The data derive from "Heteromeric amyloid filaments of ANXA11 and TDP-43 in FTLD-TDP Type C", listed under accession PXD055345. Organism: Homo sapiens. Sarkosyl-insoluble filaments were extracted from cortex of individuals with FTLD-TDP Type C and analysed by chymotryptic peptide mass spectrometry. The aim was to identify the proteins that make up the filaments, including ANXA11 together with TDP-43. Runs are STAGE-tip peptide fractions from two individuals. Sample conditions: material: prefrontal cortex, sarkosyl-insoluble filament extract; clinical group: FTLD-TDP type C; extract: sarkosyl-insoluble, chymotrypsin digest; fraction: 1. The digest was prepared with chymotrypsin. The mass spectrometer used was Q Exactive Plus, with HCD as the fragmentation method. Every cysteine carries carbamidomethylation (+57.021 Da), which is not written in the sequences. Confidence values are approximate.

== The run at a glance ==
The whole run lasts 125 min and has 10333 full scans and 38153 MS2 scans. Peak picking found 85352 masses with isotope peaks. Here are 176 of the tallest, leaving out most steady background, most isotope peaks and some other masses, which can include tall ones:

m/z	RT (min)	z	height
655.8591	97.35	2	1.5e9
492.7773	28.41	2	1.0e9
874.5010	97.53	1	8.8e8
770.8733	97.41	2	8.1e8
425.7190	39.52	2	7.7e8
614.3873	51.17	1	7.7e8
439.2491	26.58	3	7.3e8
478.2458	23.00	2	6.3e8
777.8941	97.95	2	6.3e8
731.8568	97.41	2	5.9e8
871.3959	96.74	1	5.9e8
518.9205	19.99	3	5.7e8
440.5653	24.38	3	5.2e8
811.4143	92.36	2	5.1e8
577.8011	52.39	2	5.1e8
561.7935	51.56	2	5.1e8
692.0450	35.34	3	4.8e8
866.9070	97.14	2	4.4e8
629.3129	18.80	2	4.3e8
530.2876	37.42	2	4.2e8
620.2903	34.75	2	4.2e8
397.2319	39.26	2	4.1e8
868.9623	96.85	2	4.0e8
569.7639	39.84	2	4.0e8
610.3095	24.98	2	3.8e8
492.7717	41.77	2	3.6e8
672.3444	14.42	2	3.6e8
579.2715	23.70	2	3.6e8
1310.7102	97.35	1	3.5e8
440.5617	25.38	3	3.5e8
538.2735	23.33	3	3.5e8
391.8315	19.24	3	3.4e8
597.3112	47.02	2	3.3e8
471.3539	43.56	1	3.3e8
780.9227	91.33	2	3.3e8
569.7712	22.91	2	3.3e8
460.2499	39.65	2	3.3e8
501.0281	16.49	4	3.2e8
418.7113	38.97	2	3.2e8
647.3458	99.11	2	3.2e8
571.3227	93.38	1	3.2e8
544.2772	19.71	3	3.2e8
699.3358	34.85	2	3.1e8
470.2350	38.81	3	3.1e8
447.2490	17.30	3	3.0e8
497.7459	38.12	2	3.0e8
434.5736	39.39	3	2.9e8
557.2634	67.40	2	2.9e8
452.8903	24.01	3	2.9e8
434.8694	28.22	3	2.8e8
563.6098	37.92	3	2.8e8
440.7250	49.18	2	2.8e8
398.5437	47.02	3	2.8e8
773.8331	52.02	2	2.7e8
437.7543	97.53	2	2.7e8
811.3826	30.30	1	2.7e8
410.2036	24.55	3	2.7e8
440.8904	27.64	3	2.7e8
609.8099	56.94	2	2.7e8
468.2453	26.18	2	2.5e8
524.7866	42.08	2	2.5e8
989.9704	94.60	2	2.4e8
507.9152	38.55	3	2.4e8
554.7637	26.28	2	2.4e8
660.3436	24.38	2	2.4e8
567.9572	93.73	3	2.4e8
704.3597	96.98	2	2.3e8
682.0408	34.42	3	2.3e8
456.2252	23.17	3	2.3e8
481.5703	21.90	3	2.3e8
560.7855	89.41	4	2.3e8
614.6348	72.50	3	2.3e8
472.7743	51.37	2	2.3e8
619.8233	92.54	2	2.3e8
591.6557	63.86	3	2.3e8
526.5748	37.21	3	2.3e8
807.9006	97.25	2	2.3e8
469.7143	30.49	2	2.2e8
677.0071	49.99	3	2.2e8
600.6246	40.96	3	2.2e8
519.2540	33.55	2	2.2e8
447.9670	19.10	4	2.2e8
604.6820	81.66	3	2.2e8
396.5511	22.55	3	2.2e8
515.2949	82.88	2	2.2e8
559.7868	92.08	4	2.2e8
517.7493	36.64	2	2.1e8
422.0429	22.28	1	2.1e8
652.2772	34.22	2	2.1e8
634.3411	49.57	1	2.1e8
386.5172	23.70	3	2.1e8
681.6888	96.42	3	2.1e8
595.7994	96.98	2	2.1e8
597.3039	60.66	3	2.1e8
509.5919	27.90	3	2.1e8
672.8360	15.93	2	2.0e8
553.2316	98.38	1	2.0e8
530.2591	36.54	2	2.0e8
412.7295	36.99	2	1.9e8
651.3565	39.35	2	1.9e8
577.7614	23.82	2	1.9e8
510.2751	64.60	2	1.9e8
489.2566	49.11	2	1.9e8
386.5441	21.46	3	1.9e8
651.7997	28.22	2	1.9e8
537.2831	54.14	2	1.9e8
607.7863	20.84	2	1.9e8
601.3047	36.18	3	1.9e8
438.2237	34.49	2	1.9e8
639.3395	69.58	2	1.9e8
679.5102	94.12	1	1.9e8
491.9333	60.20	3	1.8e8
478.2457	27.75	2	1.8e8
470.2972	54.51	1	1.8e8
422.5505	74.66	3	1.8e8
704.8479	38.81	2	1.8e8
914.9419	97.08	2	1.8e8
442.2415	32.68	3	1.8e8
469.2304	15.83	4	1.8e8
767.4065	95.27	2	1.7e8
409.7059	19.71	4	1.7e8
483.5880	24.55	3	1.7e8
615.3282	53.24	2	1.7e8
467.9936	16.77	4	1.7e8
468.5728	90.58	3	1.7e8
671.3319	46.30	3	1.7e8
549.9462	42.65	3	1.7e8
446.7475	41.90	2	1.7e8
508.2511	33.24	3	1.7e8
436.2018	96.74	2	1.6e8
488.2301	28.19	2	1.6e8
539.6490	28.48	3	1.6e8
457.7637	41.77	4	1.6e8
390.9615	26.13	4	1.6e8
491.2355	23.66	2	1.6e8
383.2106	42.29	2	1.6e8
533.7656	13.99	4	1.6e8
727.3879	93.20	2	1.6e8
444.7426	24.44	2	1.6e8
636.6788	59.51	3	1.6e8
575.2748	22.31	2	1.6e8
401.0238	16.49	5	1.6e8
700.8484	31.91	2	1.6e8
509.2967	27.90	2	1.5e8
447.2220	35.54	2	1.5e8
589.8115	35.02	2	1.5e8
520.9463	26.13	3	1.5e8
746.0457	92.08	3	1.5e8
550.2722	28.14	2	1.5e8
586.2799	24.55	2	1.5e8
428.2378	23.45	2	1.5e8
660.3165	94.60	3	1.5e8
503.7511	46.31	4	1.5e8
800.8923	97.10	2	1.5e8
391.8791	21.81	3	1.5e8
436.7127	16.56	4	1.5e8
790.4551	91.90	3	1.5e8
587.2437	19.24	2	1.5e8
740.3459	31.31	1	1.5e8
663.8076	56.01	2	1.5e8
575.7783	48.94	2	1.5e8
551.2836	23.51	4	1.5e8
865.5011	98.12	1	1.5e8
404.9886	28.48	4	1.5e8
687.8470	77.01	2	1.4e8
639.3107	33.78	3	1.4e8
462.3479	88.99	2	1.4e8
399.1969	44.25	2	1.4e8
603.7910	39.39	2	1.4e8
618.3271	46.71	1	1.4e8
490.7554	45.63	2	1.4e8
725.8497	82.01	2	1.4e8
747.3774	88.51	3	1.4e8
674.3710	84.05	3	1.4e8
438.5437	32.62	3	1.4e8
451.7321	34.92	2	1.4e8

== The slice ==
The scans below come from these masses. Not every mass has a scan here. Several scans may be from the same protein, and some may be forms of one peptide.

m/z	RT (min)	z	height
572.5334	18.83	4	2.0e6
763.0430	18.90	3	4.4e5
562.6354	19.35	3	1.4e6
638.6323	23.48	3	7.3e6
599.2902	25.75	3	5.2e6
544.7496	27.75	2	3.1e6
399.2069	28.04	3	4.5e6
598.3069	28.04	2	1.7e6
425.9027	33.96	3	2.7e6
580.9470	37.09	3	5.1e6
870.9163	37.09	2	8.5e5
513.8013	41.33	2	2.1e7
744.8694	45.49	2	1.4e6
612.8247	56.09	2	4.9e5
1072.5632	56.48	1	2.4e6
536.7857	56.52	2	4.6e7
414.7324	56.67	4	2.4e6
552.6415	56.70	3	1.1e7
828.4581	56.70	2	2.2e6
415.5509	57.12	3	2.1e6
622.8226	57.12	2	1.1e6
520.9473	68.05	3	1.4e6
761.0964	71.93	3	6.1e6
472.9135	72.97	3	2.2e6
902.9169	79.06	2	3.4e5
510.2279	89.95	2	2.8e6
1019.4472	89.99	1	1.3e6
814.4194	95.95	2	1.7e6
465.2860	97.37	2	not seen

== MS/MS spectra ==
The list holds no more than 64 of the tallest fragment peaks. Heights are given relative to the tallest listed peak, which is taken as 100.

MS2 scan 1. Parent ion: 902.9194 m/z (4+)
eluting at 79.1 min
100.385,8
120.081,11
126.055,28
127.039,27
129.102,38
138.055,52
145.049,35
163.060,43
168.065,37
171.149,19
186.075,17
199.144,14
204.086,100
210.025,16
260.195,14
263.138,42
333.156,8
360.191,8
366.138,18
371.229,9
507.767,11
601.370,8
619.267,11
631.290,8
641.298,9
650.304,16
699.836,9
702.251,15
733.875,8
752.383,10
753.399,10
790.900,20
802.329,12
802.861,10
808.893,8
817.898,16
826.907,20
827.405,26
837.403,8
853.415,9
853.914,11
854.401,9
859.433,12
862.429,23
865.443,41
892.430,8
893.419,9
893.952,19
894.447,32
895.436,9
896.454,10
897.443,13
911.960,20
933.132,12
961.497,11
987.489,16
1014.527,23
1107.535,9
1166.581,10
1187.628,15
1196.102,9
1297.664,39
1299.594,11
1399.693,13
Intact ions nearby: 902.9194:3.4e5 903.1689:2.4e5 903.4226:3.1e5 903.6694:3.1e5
Ions assigned: nothing assigned
Possible peptides: unidentified

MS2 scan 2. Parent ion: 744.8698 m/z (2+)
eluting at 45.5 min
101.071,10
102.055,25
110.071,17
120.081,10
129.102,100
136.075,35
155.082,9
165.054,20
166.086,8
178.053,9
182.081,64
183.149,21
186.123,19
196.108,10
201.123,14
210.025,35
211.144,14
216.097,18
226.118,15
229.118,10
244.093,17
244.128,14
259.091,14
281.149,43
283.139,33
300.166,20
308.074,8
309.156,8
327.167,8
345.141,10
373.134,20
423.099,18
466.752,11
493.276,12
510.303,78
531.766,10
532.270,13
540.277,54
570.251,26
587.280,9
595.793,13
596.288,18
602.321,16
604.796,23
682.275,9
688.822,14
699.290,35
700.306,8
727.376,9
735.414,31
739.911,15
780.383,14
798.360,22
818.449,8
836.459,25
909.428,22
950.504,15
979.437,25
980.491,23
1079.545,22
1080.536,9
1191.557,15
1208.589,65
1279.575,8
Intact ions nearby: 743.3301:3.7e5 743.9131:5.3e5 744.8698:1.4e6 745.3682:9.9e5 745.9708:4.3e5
Ions assigned:
510.303,b_5+
1208.589,b_12+
182.081,y_1+
540.277,b_11++
281.149,y_2+
136.075,imm. Y
283.139,b_3-NH3+
735.414,b_8+
570.251,int. PGATNE
102.055,imm. E
836.459,b_9+
979.437,y_9+
604.796,b_12++
1079.545,b_11+
183.149,int. PL-CO
373.134,int. NEE
300.166,b_3+
186.123,int. GK
596.288,b_12-NH3++
216.097,int. TN
244.093,int. NE
950.504,b_10+
1191.557,b_12-NH3+
226.118,int. PGA
211.144,int. PL
259.091,int. EE
201.123,int. EV-CO
595.793,b_12-H2O++
493.276,b_5-NH3+
466.752,b_10-H2O++
345.141,int. TNE
531.766,b_11-NH3++
229.118,int. EV
155.082,int. PG
818.449,b_9-H2O+
327.167,int. PGAT
Possible peptides:
1. NGKPLPGATNEEVY, probability 99%
Protein: Regulating synaptic membrane exocytosis protein 1 (RIMS1, Q86UR5)

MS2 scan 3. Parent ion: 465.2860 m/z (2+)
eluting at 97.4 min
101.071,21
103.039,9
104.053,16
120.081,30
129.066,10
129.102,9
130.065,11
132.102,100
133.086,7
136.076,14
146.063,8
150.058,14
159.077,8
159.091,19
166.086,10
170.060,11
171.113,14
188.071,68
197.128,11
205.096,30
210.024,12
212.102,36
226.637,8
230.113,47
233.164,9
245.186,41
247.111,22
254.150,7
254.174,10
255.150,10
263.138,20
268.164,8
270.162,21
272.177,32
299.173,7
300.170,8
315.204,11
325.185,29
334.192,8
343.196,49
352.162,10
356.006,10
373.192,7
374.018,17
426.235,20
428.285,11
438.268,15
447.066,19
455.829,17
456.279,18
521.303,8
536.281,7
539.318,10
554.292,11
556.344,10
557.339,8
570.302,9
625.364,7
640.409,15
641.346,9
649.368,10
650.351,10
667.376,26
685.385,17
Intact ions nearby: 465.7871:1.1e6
Ions assigned:
132.102,y_1+
343.196,b_4+
230.113,int. GTA
245.186,y_2+
212.102,int. GTA-H2O
325.185,b_4-H2O+
667.376,b_7-H2O+
101.071,imm. Q
456.279,b_5+
685.385,b_7+
438.268,b_5-H2O+
640.409,y_6-H2O+
171.113,b_2+
428.285,a_5+
315.204,a_4+
539.318,b_6-H2O+
254.150,b_3-H2O+
Possible peptides:
1. IGTALTQLL, probability 98%
Protein: Epimerase family protein SDR39U1 (SDR39U1, Q9NRG7)

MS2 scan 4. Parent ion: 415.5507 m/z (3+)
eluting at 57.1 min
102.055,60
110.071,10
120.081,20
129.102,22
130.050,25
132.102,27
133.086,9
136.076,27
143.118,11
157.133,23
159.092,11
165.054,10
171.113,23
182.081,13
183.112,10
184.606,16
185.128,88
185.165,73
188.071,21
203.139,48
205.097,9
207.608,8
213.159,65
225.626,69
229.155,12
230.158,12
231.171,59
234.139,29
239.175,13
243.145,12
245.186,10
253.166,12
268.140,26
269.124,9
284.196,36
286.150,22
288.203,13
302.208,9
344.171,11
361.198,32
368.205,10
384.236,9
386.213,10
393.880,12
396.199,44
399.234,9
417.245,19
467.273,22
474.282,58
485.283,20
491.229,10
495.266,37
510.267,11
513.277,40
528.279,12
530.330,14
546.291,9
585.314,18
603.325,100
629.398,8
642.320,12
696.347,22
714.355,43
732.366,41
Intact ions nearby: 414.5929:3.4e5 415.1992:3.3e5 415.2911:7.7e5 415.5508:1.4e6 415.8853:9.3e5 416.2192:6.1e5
Ions assigned:
603.325,y_4+
102.055,a_1+
474.282,y_3+
396.199,b_3-H2O+
714.355,y_5-H2O+
732.366,y_5+
513.277,b_4+
495.266,b_4-H2O+
361.198,y_2+
268.140,b_2-H2O+
286.150,b_2+
485.283,a_4+
585.314,y_4-H2O+
528.279,int. EELR
642.320,b_5+
159.092,imm. W
344.171,y_2-NH3+
386.213,a_3+
269.124,b_2-NH3+
384.236,int. RQV
205.097,y_1+
399.234,int. ELR
207.608,b_3++
Possible peptides:
1. ERQVEELRW, probability 99%
Protein: Voltage-gated monoatomic cation channel TMEM109 (TMEM109, Q9BVC6)

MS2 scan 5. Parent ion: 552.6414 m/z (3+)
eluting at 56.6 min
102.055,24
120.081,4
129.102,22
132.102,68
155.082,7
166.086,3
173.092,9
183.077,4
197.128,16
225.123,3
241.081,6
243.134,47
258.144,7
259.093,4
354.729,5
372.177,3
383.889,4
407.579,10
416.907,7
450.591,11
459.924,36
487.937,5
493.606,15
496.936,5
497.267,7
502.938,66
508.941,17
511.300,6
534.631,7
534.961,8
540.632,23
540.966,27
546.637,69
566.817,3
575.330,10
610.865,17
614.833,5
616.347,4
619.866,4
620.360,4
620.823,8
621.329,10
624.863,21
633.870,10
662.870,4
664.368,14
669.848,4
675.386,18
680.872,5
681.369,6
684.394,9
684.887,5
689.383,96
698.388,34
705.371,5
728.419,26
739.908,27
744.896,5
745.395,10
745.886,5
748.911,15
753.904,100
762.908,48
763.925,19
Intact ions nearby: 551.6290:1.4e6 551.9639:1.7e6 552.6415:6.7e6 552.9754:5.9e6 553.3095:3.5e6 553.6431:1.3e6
Ions assigned:
753.904,b_13-H2O++
689.383,b_12-H2O++
546.637,p-H2O+++
132.102,y_1+
762.908,b_13++
243.134,y_2-H2O+
698.388,b_12++
728.419,y_12++
102.055,a_1+
624.863,b_11-H2O++
763.925,y_13++
664.368,y_11++
575.330,b_10-H2O++
633.870,b_11++
173.092,a_2+
511.300,b_9-H2O++
241.081,int. EE-H2O
614.833,y_10++
183.077,b_2-H2O+
259.093,int. EE
372.177,y_3-H2O+
Possible peptides:
1. EAKVRGLERQVEEL, probability 98%
Protein: Voltage-gated monoatomic cation channel TMEM109 (TMEM109, Q9BVC6)

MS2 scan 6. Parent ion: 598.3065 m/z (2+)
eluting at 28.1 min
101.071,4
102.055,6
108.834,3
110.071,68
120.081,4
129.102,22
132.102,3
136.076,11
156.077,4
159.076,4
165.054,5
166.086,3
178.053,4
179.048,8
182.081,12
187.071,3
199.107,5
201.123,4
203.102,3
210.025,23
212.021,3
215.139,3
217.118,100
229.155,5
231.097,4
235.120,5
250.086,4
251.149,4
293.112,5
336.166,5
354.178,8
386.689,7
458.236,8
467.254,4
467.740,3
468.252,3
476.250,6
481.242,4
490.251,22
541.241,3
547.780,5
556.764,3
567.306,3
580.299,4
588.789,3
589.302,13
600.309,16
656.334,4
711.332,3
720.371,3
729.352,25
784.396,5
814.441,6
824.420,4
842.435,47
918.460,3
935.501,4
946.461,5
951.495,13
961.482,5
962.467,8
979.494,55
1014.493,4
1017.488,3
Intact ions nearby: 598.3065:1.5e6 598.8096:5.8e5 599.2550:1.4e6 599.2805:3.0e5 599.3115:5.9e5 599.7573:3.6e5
Ions assigned:
217.118,y_2+
110.071,imm. H
979.494,b_8+
842.435,b_7+
729.352,b_6+
490.251,b_8++
600.309,b_5+
589.302,p-H2O++
951.495,a_8+
962.467,b_8-NH3+
354.178,y_3+
102.055,y_1-H2O+
814.441,a_7+
199.107,y_2-H2O+
961.482,b_8-H2O+
336.166,y_3-H2O+
235.120,int. HP
824.420,y_7+
251.149,int. IH
101.071,a_1+
481.242,b_8-H2O++
201.123,int. SL
468.252,b_4-NH3+
711.332,y_6+
Possible peptides:
1. QRSLDEIHPT, probability 99%
Protein: Regulating synaptic membrane exocytosis protein 1 (RIMS1, Q86UR5)

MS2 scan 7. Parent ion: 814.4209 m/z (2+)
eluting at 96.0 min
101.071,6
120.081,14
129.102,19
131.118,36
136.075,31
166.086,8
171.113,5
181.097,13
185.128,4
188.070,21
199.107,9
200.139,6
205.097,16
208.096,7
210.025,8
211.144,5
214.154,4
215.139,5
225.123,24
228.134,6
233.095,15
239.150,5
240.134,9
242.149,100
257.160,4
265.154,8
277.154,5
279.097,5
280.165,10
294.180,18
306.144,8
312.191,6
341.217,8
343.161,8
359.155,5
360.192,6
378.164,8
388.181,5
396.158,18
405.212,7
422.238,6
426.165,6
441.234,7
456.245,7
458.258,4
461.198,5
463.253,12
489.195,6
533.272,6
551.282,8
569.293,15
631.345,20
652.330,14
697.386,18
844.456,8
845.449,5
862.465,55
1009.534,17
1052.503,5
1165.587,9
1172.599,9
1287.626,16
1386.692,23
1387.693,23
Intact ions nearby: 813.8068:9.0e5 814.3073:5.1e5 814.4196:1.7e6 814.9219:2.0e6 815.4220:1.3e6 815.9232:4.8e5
Ions assigned:
242.149,b_2+
862.465,y_7+
136.075,imm. Y
225.123,b_2-NH3+
1387.693,y_11+ iso1
1386.692,y_11+
697.386,int. PLTEQK
294.180,y_2+
1009.534,y_8+
1287.626,y_10+
569.293,int. PLTEQ
652.330,y_5+
120.081,imm. F
1172.599,y_9+
166.086,y_1+
341.217,b_3+
551.282,y_4+
378.164,int. VDY
844.456,y_7-H2O+
343.161,int. QVD
441.234,int. PLTE
456.245,b_4+
405.212,y_3-NH3+
101.071,imm. Q
422.238,y_3+
312.191,int. PLT
426.165,int. DYF
228.134,int. QV
200.139,int. QV-CO
533.272,y_4-H2O+
359.155,int. TEQ
277.154,y_2-NH3+
279.097,int. DY
215.139,int. LT
211.144,int. PL
214.154,a_2+
257.160,int. QK
Possible peptides:
1. IQVDYFPLTEQKF, probability 99%
Protein: Contactin-associated protein 1 (CNTNAP1, P78357)

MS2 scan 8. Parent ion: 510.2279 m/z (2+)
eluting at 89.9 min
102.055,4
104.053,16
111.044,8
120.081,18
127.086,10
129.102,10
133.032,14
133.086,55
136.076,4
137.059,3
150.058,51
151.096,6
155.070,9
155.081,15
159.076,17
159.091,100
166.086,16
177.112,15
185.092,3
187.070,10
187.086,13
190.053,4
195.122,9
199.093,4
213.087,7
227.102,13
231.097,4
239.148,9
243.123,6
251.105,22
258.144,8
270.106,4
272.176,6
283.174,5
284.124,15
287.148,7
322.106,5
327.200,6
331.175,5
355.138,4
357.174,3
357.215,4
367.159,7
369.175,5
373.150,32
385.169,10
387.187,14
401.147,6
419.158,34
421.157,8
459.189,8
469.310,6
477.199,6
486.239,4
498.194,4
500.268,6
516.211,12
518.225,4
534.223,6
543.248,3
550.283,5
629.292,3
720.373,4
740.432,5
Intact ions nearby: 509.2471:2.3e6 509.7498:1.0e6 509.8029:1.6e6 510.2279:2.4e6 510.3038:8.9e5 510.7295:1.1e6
Ions assigned:
159.091,imm. W
150.058,y_1+
373.150,b_3+
251.105,y_2+
159.076,a_2+
104.053,imm. M
284.124,int. GPE
516.211,y_5-H2O+
187.070,b_2+
385.169,int. GPET
459.189,y_4-H2O+
534.223,y_5+
477.199,y_4+
486.239,b_4+
355.138,b_3-H2O+
102.055,imm. E
629.292,y_6-H2O+
543.248,b_5+
Possible peptides:
1. DAWIGPETM, probability 99%
Protein: Voltage-gated monoatomic cation channel TMEM109 (TMEM109, Q9BVC6)

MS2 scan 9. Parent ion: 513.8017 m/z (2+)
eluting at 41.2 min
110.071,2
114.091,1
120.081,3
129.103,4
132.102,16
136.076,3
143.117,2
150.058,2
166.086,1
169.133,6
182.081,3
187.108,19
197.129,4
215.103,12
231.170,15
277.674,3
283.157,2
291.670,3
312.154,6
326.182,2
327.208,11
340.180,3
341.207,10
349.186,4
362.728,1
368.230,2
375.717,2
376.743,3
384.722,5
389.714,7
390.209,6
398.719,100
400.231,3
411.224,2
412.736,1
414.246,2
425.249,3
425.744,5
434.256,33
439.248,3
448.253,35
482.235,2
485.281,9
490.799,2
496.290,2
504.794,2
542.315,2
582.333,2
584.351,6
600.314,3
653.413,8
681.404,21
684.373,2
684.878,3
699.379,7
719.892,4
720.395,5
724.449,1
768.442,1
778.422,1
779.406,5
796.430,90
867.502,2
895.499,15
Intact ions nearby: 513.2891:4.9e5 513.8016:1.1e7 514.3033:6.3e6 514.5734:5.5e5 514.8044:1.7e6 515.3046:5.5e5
Ions assigned:
398.719,b_7++
796.430,b_7+
448.253,b_8++
681.404,b_6+
187.108,int. VD-CO
132.102,y_1+
231.170,y_2+
895.499,b_8+
215.103,int. VD
341.207,b_6++
485.281,b_4+
653.413,a_6+
389.714,b_7-H2O++
312.154,int. PVD
390.209,b_7-NH3++
169.133,int. PV-CO
779.406,b_7-NH3+
197.129,int. PV
291.670,b_5++
439.248,b_8-H2O++
867.502,a_8+
504.794,p-H2O++
582.333,b_5+
283.157,b_5-NH3++
542.315,y_5+
414.246,b_3+
411.224,int. PVDV
114.091,y_1-H2O+
778.422,b_7-H2O+
Possible peptides:
1. KREAPVDVL, probability 99%
Protein: Voltage-gated monoatomic cation channel TMEM109 (TMEM109, Q9BVC6)

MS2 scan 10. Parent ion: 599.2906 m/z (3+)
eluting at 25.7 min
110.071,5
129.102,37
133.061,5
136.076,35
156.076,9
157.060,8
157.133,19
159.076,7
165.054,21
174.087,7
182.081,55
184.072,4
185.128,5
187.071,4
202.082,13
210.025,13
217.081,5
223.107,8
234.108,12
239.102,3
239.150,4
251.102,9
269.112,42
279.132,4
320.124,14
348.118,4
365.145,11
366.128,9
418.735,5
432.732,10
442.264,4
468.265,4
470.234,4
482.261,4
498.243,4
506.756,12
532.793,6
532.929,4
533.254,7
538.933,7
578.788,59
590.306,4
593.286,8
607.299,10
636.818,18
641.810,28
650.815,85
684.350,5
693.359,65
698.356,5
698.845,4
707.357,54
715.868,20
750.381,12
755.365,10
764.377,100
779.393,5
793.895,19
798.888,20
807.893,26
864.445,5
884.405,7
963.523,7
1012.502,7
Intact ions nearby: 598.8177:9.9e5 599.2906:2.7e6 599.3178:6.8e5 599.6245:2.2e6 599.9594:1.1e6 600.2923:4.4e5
Ions assigned:
764.377,b_14++
650.815,b_12++
578.788,b_10++
182.081,y_1+
707.357,b_13++
269.112,y_2+
136.076,imm. Y
641.810,b_12-H2O++
807.893,b_15++
798.888,b_15-H2O++
202.082,int. NS
365.145,y_3-H2O+
607.299,b_11++
755.365,b_14-H2O++
366.128,y_3-NH3+
251.102,y_2-H2O+
593.286,p-H2O+++
174.087,int. NS-CO
698.356,b_13-H2O++
217.081,int. ES
698.845,b_13-NH3++
239.150,b_2-NH3+
470.234,int. PSRE
184.072,int. NS-H2O
Possible peptides:
1. VRQPSRESTDGSINSY, probability 90%
Protein: Regulating synaptic membrane exocytosis protein 1 (RIMS1, Q86UR5)

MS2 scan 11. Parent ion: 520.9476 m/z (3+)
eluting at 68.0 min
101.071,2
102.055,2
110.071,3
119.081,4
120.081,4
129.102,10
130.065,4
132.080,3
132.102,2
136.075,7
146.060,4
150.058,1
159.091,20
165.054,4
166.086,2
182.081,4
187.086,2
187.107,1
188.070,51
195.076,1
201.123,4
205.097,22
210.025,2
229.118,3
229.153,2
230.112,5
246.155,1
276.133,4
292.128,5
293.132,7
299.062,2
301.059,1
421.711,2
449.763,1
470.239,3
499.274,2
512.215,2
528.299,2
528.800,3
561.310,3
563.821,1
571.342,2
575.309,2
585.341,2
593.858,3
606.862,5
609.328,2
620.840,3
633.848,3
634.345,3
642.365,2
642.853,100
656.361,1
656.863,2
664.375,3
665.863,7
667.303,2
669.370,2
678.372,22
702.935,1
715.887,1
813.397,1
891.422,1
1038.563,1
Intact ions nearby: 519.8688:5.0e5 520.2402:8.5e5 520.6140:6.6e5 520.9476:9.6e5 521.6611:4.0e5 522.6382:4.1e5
Ions assigned:
642.853,b_12++
205.097,y_1+
678.372,b_13++
159.091,imm. W
665.863,y_12++
230.112,b_2+
201.123,int. LD-CO
276.133,y_2+
634.345,b_12-NH3++
633.848,b_12-H2O++
528.800,b_10++
229.118,int. LD
585.341,b_11++
656.863,y_12-H2O++
187.086,y_1-H2O+
669.370,b_13-H2O++
101.071,imm. Q
609.328,y_11++
449.763,b_8++
187.107,int. SV
Possible peptides:
1. TQIGRSVRGTLDAW with an M+1 precursor, probability 99%
Protein: Voltage-gated monoatomic cation channel TMEM109 (TMEM109, Q9BVC6)

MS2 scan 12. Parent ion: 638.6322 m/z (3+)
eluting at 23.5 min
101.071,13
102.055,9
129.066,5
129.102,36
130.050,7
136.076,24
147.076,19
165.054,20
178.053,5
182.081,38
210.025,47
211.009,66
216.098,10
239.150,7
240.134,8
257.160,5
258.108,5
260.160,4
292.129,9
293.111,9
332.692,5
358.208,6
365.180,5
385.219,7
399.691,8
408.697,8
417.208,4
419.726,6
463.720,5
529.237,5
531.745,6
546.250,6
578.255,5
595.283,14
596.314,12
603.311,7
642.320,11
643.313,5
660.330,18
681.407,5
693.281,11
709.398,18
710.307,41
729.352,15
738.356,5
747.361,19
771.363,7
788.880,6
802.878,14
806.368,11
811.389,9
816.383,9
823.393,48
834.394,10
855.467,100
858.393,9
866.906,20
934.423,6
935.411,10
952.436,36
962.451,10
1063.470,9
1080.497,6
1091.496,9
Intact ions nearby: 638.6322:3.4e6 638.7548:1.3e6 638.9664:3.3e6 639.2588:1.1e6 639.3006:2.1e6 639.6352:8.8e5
Ions assigned:
823.393,y_6+
710.307,y_5+
182.081,y_1+
952.436,y_7+
136.076,imm. Y
866.906,b_16++
747.361,b_8+
660.330,b_7+
729.352,b_8-H2O+
595.283,y_4+
802.878,b_15++
101.071,imm. Q
642.320,b_7-H2O+
693.281,y_5-NH3+
806.368,y_6-NH3+
834.394,b_9+
962.451,b_10+
216.098,int. SQ
935.411,y_7-NH3+
1091.496,b_11+
816.383,b_9-H2O+
1063.470,y_8-NH3+
292.129,y_2-H2O+
102.055,imm. E
858.393,b_16-NH3++
293.111,y_2-NH3+
408.697,b_9-H2O++
240.134,b_2-NH3+
603.311,b_6+
385.219,int. LDR
239.150,b_2-H2O+
934.423,y_7-H2O+
531.745,y_8-H2O++
358.208,b_3+
546.250,b_11++
1080.497,y_8+
257.160,b_2+
738.356,b_14++
529.237,int. DREQ
365.180,b_8-H2O++
258.108,int. QE
578.255,y_4-NH3+
Possible peptides:
1. KQTTGSGSSQELDREQY, probability 99%
Protein: Regulating synaptic membrane exocytosis protein 1 (RIMS1, Q86UR5)

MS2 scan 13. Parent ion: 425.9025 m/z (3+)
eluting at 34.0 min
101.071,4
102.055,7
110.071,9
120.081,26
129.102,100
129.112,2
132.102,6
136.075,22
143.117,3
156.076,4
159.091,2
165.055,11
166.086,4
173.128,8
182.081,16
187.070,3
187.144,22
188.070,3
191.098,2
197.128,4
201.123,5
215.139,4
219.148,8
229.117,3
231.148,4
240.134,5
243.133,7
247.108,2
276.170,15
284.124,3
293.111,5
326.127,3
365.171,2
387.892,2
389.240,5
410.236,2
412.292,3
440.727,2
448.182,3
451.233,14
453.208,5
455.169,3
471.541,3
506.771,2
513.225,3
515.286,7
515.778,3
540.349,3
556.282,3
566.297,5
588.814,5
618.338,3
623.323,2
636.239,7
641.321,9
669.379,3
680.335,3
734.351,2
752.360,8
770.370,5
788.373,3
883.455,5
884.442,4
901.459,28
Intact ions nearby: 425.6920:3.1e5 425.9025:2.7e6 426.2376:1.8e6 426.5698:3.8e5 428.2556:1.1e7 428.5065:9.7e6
Ions assigned:
901.459,y_8+
120.081,imm. F
451.233,y_8++
641.321,b_6-NH3+
219.148,a_2+
515.286,y_9++
243.133,y_2-H2O+
102.055,imm. E
132.102,y_1+
588.814,y_10++
883.455,y_8-H2O+
389.240,y_3+
101.071,imm. Q
884.442,y_8-NH3+
618.338,y_5+
513.225,int. PGETQ
284.124,int. PGE
506.771,y_9-NH3++
Possible peptides:
1. VFKPGETQKEL, probability 99%
Protein: Sodium/calcium exchanger 2 (SLC8A2, Q9UPR5)

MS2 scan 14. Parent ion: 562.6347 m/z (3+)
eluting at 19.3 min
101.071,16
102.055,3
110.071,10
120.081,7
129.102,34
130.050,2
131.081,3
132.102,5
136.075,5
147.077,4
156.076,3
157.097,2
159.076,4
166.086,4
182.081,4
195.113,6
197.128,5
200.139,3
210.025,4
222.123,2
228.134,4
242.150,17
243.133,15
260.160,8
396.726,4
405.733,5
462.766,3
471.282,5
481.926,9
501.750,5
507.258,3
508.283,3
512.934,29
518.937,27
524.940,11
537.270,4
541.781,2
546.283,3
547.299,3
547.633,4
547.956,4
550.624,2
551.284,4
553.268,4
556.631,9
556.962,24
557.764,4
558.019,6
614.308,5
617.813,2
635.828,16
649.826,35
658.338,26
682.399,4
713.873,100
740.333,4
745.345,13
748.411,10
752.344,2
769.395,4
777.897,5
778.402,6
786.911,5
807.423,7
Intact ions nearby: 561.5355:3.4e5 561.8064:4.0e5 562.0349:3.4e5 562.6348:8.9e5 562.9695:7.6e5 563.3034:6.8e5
Ions assigned:
713.873,b_14++
649.826,b_13++
556.962,p-NH3+++
242.150,y_2-H2O+
101.071,imm. Q
243.133,y_2-NH3+
745.345,b_7+
556.631,p-H2O+++
260.160,y_2+
778.402,b_15++ iso1
132.102,y_1+
471.282,y_9++
501.750,b_9++
614.308,b_12++
777.897,b_15++
769.395,b_15-NH3++
159.076,b_2+
537.270,b_10++
102.055,imm. E
462.766,y_9-NH3++
131.081,a_2+
200.139,int. AK
Possible peptides:
1. SAERTAETRAPGAKQL, probability 99%
Protein: Regulating synaptic membrane exocytosis protein 1 (RIMS1, Q86UR5)

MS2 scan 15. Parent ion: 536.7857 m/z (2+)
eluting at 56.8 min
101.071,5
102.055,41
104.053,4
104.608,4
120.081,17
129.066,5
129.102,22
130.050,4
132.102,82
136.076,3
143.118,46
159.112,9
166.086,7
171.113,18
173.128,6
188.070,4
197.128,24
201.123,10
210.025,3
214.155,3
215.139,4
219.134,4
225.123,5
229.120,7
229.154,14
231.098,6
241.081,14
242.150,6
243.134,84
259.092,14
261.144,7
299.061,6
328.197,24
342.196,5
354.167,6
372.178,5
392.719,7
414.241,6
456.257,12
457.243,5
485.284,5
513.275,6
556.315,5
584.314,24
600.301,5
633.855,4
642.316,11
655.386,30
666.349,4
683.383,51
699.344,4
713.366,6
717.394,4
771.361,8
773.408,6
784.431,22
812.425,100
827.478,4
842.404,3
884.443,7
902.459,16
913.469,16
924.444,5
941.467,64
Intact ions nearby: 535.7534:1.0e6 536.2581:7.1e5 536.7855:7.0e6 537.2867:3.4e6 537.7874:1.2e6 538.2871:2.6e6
Ions assigned:
812.425,b_7+
243.134,y_2-H2O+
132.102,y_1+
941.467,b_8+
683.383,b_6+
143.118,a_2+
102.055,imm. E
655.386,a_6+
584.314,b_5+
784.431,a_7+
171.113,b_2+
913.469,a_8+
902.459,y_7+
241.081,int. EE-H2O
259.092,int. EE
456.257,b_4+
201.123,int. VE-CO
229.120,int. VE
261.144,y_2+
884.443,y_7-H2O+
513.275,int. ERQV
773.408,y_6+
231.098,int. EE-CO
101.071,imm. Q
372.178,y_3-H2O+
342.196,b_6++
924.444,b_8-NH3+
Possible peptides:
1. GLERQVEEL, probability 99%
Protein: Voltage-gated monoatomic cation channel TMEM109 (TMEM109, Q9BVC6)

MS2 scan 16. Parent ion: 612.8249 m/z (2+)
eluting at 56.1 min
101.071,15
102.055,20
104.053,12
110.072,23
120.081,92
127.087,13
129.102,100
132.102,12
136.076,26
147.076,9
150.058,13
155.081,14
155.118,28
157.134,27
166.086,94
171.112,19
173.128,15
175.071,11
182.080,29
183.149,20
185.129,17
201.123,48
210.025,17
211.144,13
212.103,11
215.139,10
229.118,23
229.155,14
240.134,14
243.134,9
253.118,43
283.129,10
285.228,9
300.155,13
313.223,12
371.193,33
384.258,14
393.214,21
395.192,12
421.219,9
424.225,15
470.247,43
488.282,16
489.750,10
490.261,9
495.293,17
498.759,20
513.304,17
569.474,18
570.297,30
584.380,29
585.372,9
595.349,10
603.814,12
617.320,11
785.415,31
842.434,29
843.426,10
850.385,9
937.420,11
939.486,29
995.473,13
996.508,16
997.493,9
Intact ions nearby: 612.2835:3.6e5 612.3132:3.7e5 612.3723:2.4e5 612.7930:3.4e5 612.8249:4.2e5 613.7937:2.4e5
Ions assigned:
470.247,y_9++
785.415,y_7+
939.486,y_9+
842.434,y_8+
393.214,y_7++
498.759,y_10++
102.055,imm. E
488.282,y_4+
996.508,y_10+
603.814,p-NH3++
132.102,y_1+
617.320,y_5+
489.750,y_10-H2O++
243.134,y_2-H2O+
421.219,b_6-H2O+
Possible peptides:
1. GGLGPGPAEAREL with an M+1 precursor, probability 99%
Protein: Sodium/calcium exchanger 2 (SLC8A2, Q9UPR5)

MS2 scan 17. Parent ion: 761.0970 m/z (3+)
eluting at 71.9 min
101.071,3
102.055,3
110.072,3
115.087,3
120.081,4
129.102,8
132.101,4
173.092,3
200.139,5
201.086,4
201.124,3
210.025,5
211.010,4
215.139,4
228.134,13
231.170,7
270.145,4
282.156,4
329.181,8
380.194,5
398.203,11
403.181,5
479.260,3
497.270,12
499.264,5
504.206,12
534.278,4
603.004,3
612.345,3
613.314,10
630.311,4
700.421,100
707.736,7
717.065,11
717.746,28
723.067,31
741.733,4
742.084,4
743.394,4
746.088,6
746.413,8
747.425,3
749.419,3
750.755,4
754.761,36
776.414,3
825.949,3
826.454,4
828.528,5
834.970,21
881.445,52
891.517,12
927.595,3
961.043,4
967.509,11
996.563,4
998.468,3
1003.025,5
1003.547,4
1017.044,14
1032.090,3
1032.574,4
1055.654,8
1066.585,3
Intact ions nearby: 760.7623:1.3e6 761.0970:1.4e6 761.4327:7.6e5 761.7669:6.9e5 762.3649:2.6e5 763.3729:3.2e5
Ions assigned:
700.421,y_13++
881.445,b_9+
754.761,p-H2O+++
717.746,y_21+++
834.970,y_16++
1017.044,b_20-NH3++
228.134,int. QV
891.517,y_17++
967.509,b_19-NH3++
613.314,b_12++
1055.654,y_10+
231.170,y_2+
828.528,y_8+
499.264,b_5+
200.139,int. QV-CO
132.101,y_1+
201.086,b_2+
826.454,y_16-NH3++
996.563,y_19-NH3++
961.043,y_18-NH3++
825.949,b_16++
776.414,b_15++
173.092,a_2+
612.345,b_6+
927.595,y_9+
749.419,y_14-NH3++
102.055,a_1+
1032.090,y_20-NH3++
1066.585,b_21-NH3++
101.071,imm. Q
Possible peptides:
1. EAAARLPGDSTRQVVVRSGVVL with an M+1 precursor, probability 99%
Protein: Epimerase family protein SDR39U1 (SDR39U1, Q9NRG7)

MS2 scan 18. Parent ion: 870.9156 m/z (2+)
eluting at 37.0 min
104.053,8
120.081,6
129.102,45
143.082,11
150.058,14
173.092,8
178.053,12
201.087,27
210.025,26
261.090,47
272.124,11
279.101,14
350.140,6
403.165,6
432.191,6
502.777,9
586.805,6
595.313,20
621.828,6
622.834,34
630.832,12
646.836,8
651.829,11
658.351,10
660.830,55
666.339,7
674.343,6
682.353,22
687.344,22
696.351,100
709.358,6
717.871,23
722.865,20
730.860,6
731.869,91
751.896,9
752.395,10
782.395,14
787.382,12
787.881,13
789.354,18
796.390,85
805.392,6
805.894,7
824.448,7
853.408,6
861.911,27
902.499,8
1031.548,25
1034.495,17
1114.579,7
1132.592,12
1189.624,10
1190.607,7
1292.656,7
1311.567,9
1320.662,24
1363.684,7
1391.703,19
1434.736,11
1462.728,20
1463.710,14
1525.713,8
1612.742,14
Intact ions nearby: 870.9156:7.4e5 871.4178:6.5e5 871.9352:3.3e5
Ions assigned:
696.351,b_13++
731.869,b_14++
796.390,b_15++
660.830,b_12++
261.090,y_2-H2O+
861.911,p-H2O++
201.087,int. AE
1031.548,b_9+
1320.662,b_12+
687.344,b_13-H2O++
1462.728,b_14+
595.313,b_11++
722.865,b_14-H2O++
1391.703,b_13+
150.058,y_1+
1612.742,y_15+
279.101,y_2+
787.881,b_15-NH3++
787.382,b_15-H2O++
1132.592,b_10+
272.124,int. AAE
651.829,b_12-H2O++
143.082,int. AA
1434.736,a_14+
1189.624,b_11+
1311.567,y_12+
1525.713,y_14+
104.053,imm. M
902.499,b_8+
173.092,int. AE-CO
1292.656,a_12+
1114.579,b_10-H2O+
350.140,y_3+
403.165,y_4-H2O+
586.805,b_11-NH3++
Possible peptides:
1. KSTIQRSTETGMAAEM, probability 99%
Protein: Regulating synaptic membrane exocytosis protein 1 (RIMS1, Q86UR5)

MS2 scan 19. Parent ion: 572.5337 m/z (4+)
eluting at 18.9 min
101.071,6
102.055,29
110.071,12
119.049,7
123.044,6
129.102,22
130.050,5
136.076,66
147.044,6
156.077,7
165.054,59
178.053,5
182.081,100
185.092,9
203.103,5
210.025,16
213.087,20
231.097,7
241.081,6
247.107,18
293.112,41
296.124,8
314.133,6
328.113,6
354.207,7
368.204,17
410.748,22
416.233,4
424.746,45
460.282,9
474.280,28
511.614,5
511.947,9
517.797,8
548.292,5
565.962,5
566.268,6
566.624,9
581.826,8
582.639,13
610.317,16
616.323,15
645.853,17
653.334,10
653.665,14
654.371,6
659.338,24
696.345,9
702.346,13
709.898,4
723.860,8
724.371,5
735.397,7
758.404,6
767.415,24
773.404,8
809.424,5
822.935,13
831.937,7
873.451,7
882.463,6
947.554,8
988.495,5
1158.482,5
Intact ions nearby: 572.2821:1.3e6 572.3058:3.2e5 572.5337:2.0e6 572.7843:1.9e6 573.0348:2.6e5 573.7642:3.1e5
Ions assigned:
182.081,y_1+
136.076,imm. Y
424.746,b_7++
293.112,y_2-H2O+
102.055,imm. E
474.280,b_8++
767.415,b_13++
659.338,b_17+++
213.087,int. DP
645.853,b_11++
368.204,b_6++
616.323,b_16+++
702.346,b_18+++
582.639,b_15+++
110.071,imm. H
511.947,b_13+++
185.092,int. DP-CO
581.826,b_10++
517.797,b_9++
296.124,int. PDT-H2O
947.554,b_8+
735.397,b_6+
231.097,int. TE
873.451,b_15++
758.404,b_13-H2O++
314.133,int. PDT
101.071,imm. Q
328.113,int. DPD
988.495,b_17++
203.103,int. TE-CO
709.898,b_12++
416.233,b_7-NH3++
Possible peptides:
1. KARNQHLVSQQKDPDTEEY with an M+1 precursor, probability 99%
Protein: Nucleoprotein TPR (TPR, P12270)

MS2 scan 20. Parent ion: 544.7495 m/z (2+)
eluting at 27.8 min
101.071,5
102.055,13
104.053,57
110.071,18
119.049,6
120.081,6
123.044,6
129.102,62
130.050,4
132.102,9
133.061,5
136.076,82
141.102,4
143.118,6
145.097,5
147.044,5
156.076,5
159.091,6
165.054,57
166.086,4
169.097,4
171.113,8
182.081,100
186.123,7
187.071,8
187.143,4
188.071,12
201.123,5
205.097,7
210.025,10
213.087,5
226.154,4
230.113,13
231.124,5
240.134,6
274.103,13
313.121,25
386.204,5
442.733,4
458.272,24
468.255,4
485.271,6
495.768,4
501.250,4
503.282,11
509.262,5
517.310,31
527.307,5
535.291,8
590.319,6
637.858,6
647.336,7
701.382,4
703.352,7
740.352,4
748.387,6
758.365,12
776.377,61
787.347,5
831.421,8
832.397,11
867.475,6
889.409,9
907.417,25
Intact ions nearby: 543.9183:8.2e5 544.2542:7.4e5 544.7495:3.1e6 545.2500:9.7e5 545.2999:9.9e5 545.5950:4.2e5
Ions assigned:
182.081,y_1+
136.076,imm. Y
776.377,b_8+
104.053,imm. M
313.121,y_2+
907.417,b_9+
102.055,imm. E
274.103,int. SGE
758.365,b_8-H2O+
503.282,b_5+
889.409,b_9-H2O+
187.071,int. GE
647.336,b_7+
485.271,b_5-H2O+
748.387,a_8+
590.319,b_6+
386.204,b_4-H2O+
Possible peptides:
1. KSTSVSGEMY, probability 99%
Protein: Regulating synaptic membrane exocytosis protein 1 (RIMS1, Q86UR5)

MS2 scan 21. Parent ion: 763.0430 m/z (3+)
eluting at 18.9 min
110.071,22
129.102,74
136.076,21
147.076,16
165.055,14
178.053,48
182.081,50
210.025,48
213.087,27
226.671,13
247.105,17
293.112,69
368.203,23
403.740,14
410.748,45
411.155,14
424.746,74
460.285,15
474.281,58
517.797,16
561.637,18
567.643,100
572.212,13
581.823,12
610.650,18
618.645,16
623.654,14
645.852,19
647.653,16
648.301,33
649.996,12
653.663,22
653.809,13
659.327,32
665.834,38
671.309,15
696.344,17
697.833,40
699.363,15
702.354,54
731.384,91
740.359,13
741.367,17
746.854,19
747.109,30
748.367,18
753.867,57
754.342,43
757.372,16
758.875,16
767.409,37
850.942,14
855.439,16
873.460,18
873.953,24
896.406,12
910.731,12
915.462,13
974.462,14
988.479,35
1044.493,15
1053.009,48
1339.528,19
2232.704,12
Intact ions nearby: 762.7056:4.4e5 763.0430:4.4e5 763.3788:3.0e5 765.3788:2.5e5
Ions assigned:
424.746,b_7++
293.112,y_2-H2O+
474.281,b_8++
182.081,y_1+
1053.009,b_18++
767.409,b_13++
368.203,b_6++
110.071,imm. H
136.076,imm. Y
645.852,b_11++
873.460,b_15++
517.797,b_9++
1044.493,b_18-NH3++
915.462,b_16-NH3++
581.823,b_10++
Possible peptides:
1. KARNQHLVSQQKDPDTEEY with an M+1 precursor, probability 99%
Protein: Nucleoprotein TPR (TPR, P12270)

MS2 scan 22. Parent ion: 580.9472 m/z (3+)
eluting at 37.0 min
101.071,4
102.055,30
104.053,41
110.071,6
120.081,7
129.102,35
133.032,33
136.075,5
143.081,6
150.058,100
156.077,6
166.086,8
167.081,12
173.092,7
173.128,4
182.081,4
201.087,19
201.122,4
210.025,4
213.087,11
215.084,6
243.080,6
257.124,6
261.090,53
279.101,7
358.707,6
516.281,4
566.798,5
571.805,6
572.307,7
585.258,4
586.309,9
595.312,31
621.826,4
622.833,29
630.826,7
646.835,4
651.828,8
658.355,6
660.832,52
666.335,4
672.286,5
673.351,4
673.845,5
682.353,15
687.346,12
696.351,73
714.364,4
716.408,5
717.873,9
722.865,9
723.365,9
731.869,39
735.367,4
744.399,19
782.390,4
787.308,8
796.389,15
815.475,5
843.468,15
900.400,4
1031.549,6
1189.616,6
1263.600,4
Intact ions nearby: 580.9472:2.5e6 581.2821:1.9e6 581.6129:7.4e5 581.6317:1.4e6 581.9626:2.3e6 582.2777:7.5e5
Same neutral mass as scan 18, in a different charge state and at about the same time. The peaks in common include scan 18's b_11+, b_11++, b_12++, b_13++, b_14++, b_15++, y_1+ and y_2+.
Ions assigned:
150.058,y_1+
696.351,b_13++
261.090,y_2-H2O+
660.832,b_12++
104.053,imm. M
731.869,b_14++
595.312,b_11++
102.055,imm. E
201.087,int. AE
796.389,b_15++
687.346,b_13-H2O++
723.365,b_14-H2O++ iso1
722.865,b_14-H2O++
586.309,b_11-H2O++
651.828,b_12-H2O++
173.092,int. AE-CO
279.101,y_2+
143.081,int. AA
1031.549,b_9+
1189.616,b_11+
566.798,b_10++
516.281,b_9++
101.071,imm. Q
Possible peptides:
1. KSTIQRSTETGMAAEM, probability 90%
Protein: Regulating synaptic membrane exocytosis protein 1 (RIMS1, Q86UR5)

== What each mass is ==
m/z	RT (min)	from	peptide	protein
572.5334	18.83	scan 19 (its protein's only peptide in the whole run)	KARNQHLVSQQKDPDTEEY with an M+1 precursor	TPR (rests on one peptide)
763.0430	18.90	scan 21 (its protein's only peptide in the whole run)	KARNQHLVSQQKDPDTEEY with an M+1 precursor	TPR (rests on one peptide)
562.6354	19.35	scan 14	SAERTAETRAPGAKQL	RIMS1
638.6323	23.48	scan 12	KQTTGSGSSQELDREQY	RIMS1
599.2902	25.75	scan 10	VRQPSRESTDGSINSY	RIMS1
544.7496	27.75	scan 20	KSTSVSGEMY	RIMS1
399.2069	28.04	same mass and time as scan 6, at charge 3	QRSLDEIHPT	RIMS1
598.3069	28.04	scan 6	QRSLDEIHPT	RIMS1
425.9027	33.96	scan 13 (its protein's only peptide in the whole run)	VFKPGETQKEL	SLC8A2 (rests on one peptide)
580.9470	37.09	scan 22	KSTIQRSTETGMAAEM	RIMS1
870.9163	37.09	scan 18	KSTIQRSTETGMAAEM	RIMS1
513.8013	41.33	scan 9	KREAPVDVL	TMEM109
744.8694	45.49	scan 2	NGKPLPGATNEEVY	RIMS1
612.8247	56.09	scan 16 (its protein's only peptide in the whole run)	GGLGPGPAEAREL with an M+1 precursor	SLC8A2 (rests on one peptide)
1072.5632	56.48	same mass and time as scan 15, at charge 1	GLERQVEEL	TMEM109
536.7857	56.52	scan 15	GLERQVEEL	TMEM109
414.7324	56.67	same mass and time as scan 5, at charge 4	EAKVRGLERQVEEL	TMEM109
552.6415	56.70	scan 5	EAKVRGLERQVEEL	TMEM109
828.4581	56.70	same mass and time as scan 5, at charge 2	EAKVRGLERQVEEL	TMEM109
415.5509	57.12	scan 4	ERQVEELRW	TMEM109
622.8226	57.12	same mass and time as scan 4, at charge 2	ERQVEELRW	TMEM109
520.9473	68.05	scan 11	TQIGRSVRGTLDAW with an M+1 precursor	TMEM109
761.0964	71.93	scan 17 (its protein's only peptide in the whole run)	EAAARLPGDSTRQVVVRSGVVL with an M+1 precursor	SDR39U1 (rests on one peptide)
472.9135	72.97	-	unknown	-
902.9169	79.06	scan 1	unknown	-
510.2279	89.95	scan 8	DAWIGPETM	TMEM109
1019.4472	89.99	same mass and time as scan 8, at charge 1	DAWIGPETM	TMEM109
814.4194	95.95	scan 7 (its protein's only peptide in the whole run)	IQVDYFPLTEQKF	CNTNAP1 (rests on one peptide)
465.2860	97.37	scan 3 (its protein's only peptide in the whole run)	IGTALTQLL	SDR39U1 (rests on one peptide)

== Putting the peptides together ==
- Scans 2, 6, 10, 12, 14, 18, 20 and 22: 7 peptides of Regulating synaptic membrane exocytosis protein 1 (RIMS1, Q86UR5). These scans cover residues 429-444, 660-673, 975-984, 1303-1319, 1397-1406, 1463-1478 and 1482-1497 of its 1692 residues.
- Scans 3 and 17: 2 peptides of Epimerase family protein SDR39U1 (SDR39U1, Q9NRG7). These scans cover residues 12-20 and 140-161 of its 293 residues.
- Scans 4, 5, 8, 9, 11 and 15: 6 peptides of Voltage-gated monoatomic cation channel TMEM109 (TMEM109, Q9BVC6). These scans cover residues 46-74 and 213-228 of its 243 residues.
- Scans 13 and 16: 2 peptides of Sodium/calcium exchanger 2 (SLC8A2, Q9UPR5). These scans cover residues 296-308 and 452-462 of its 921 residues.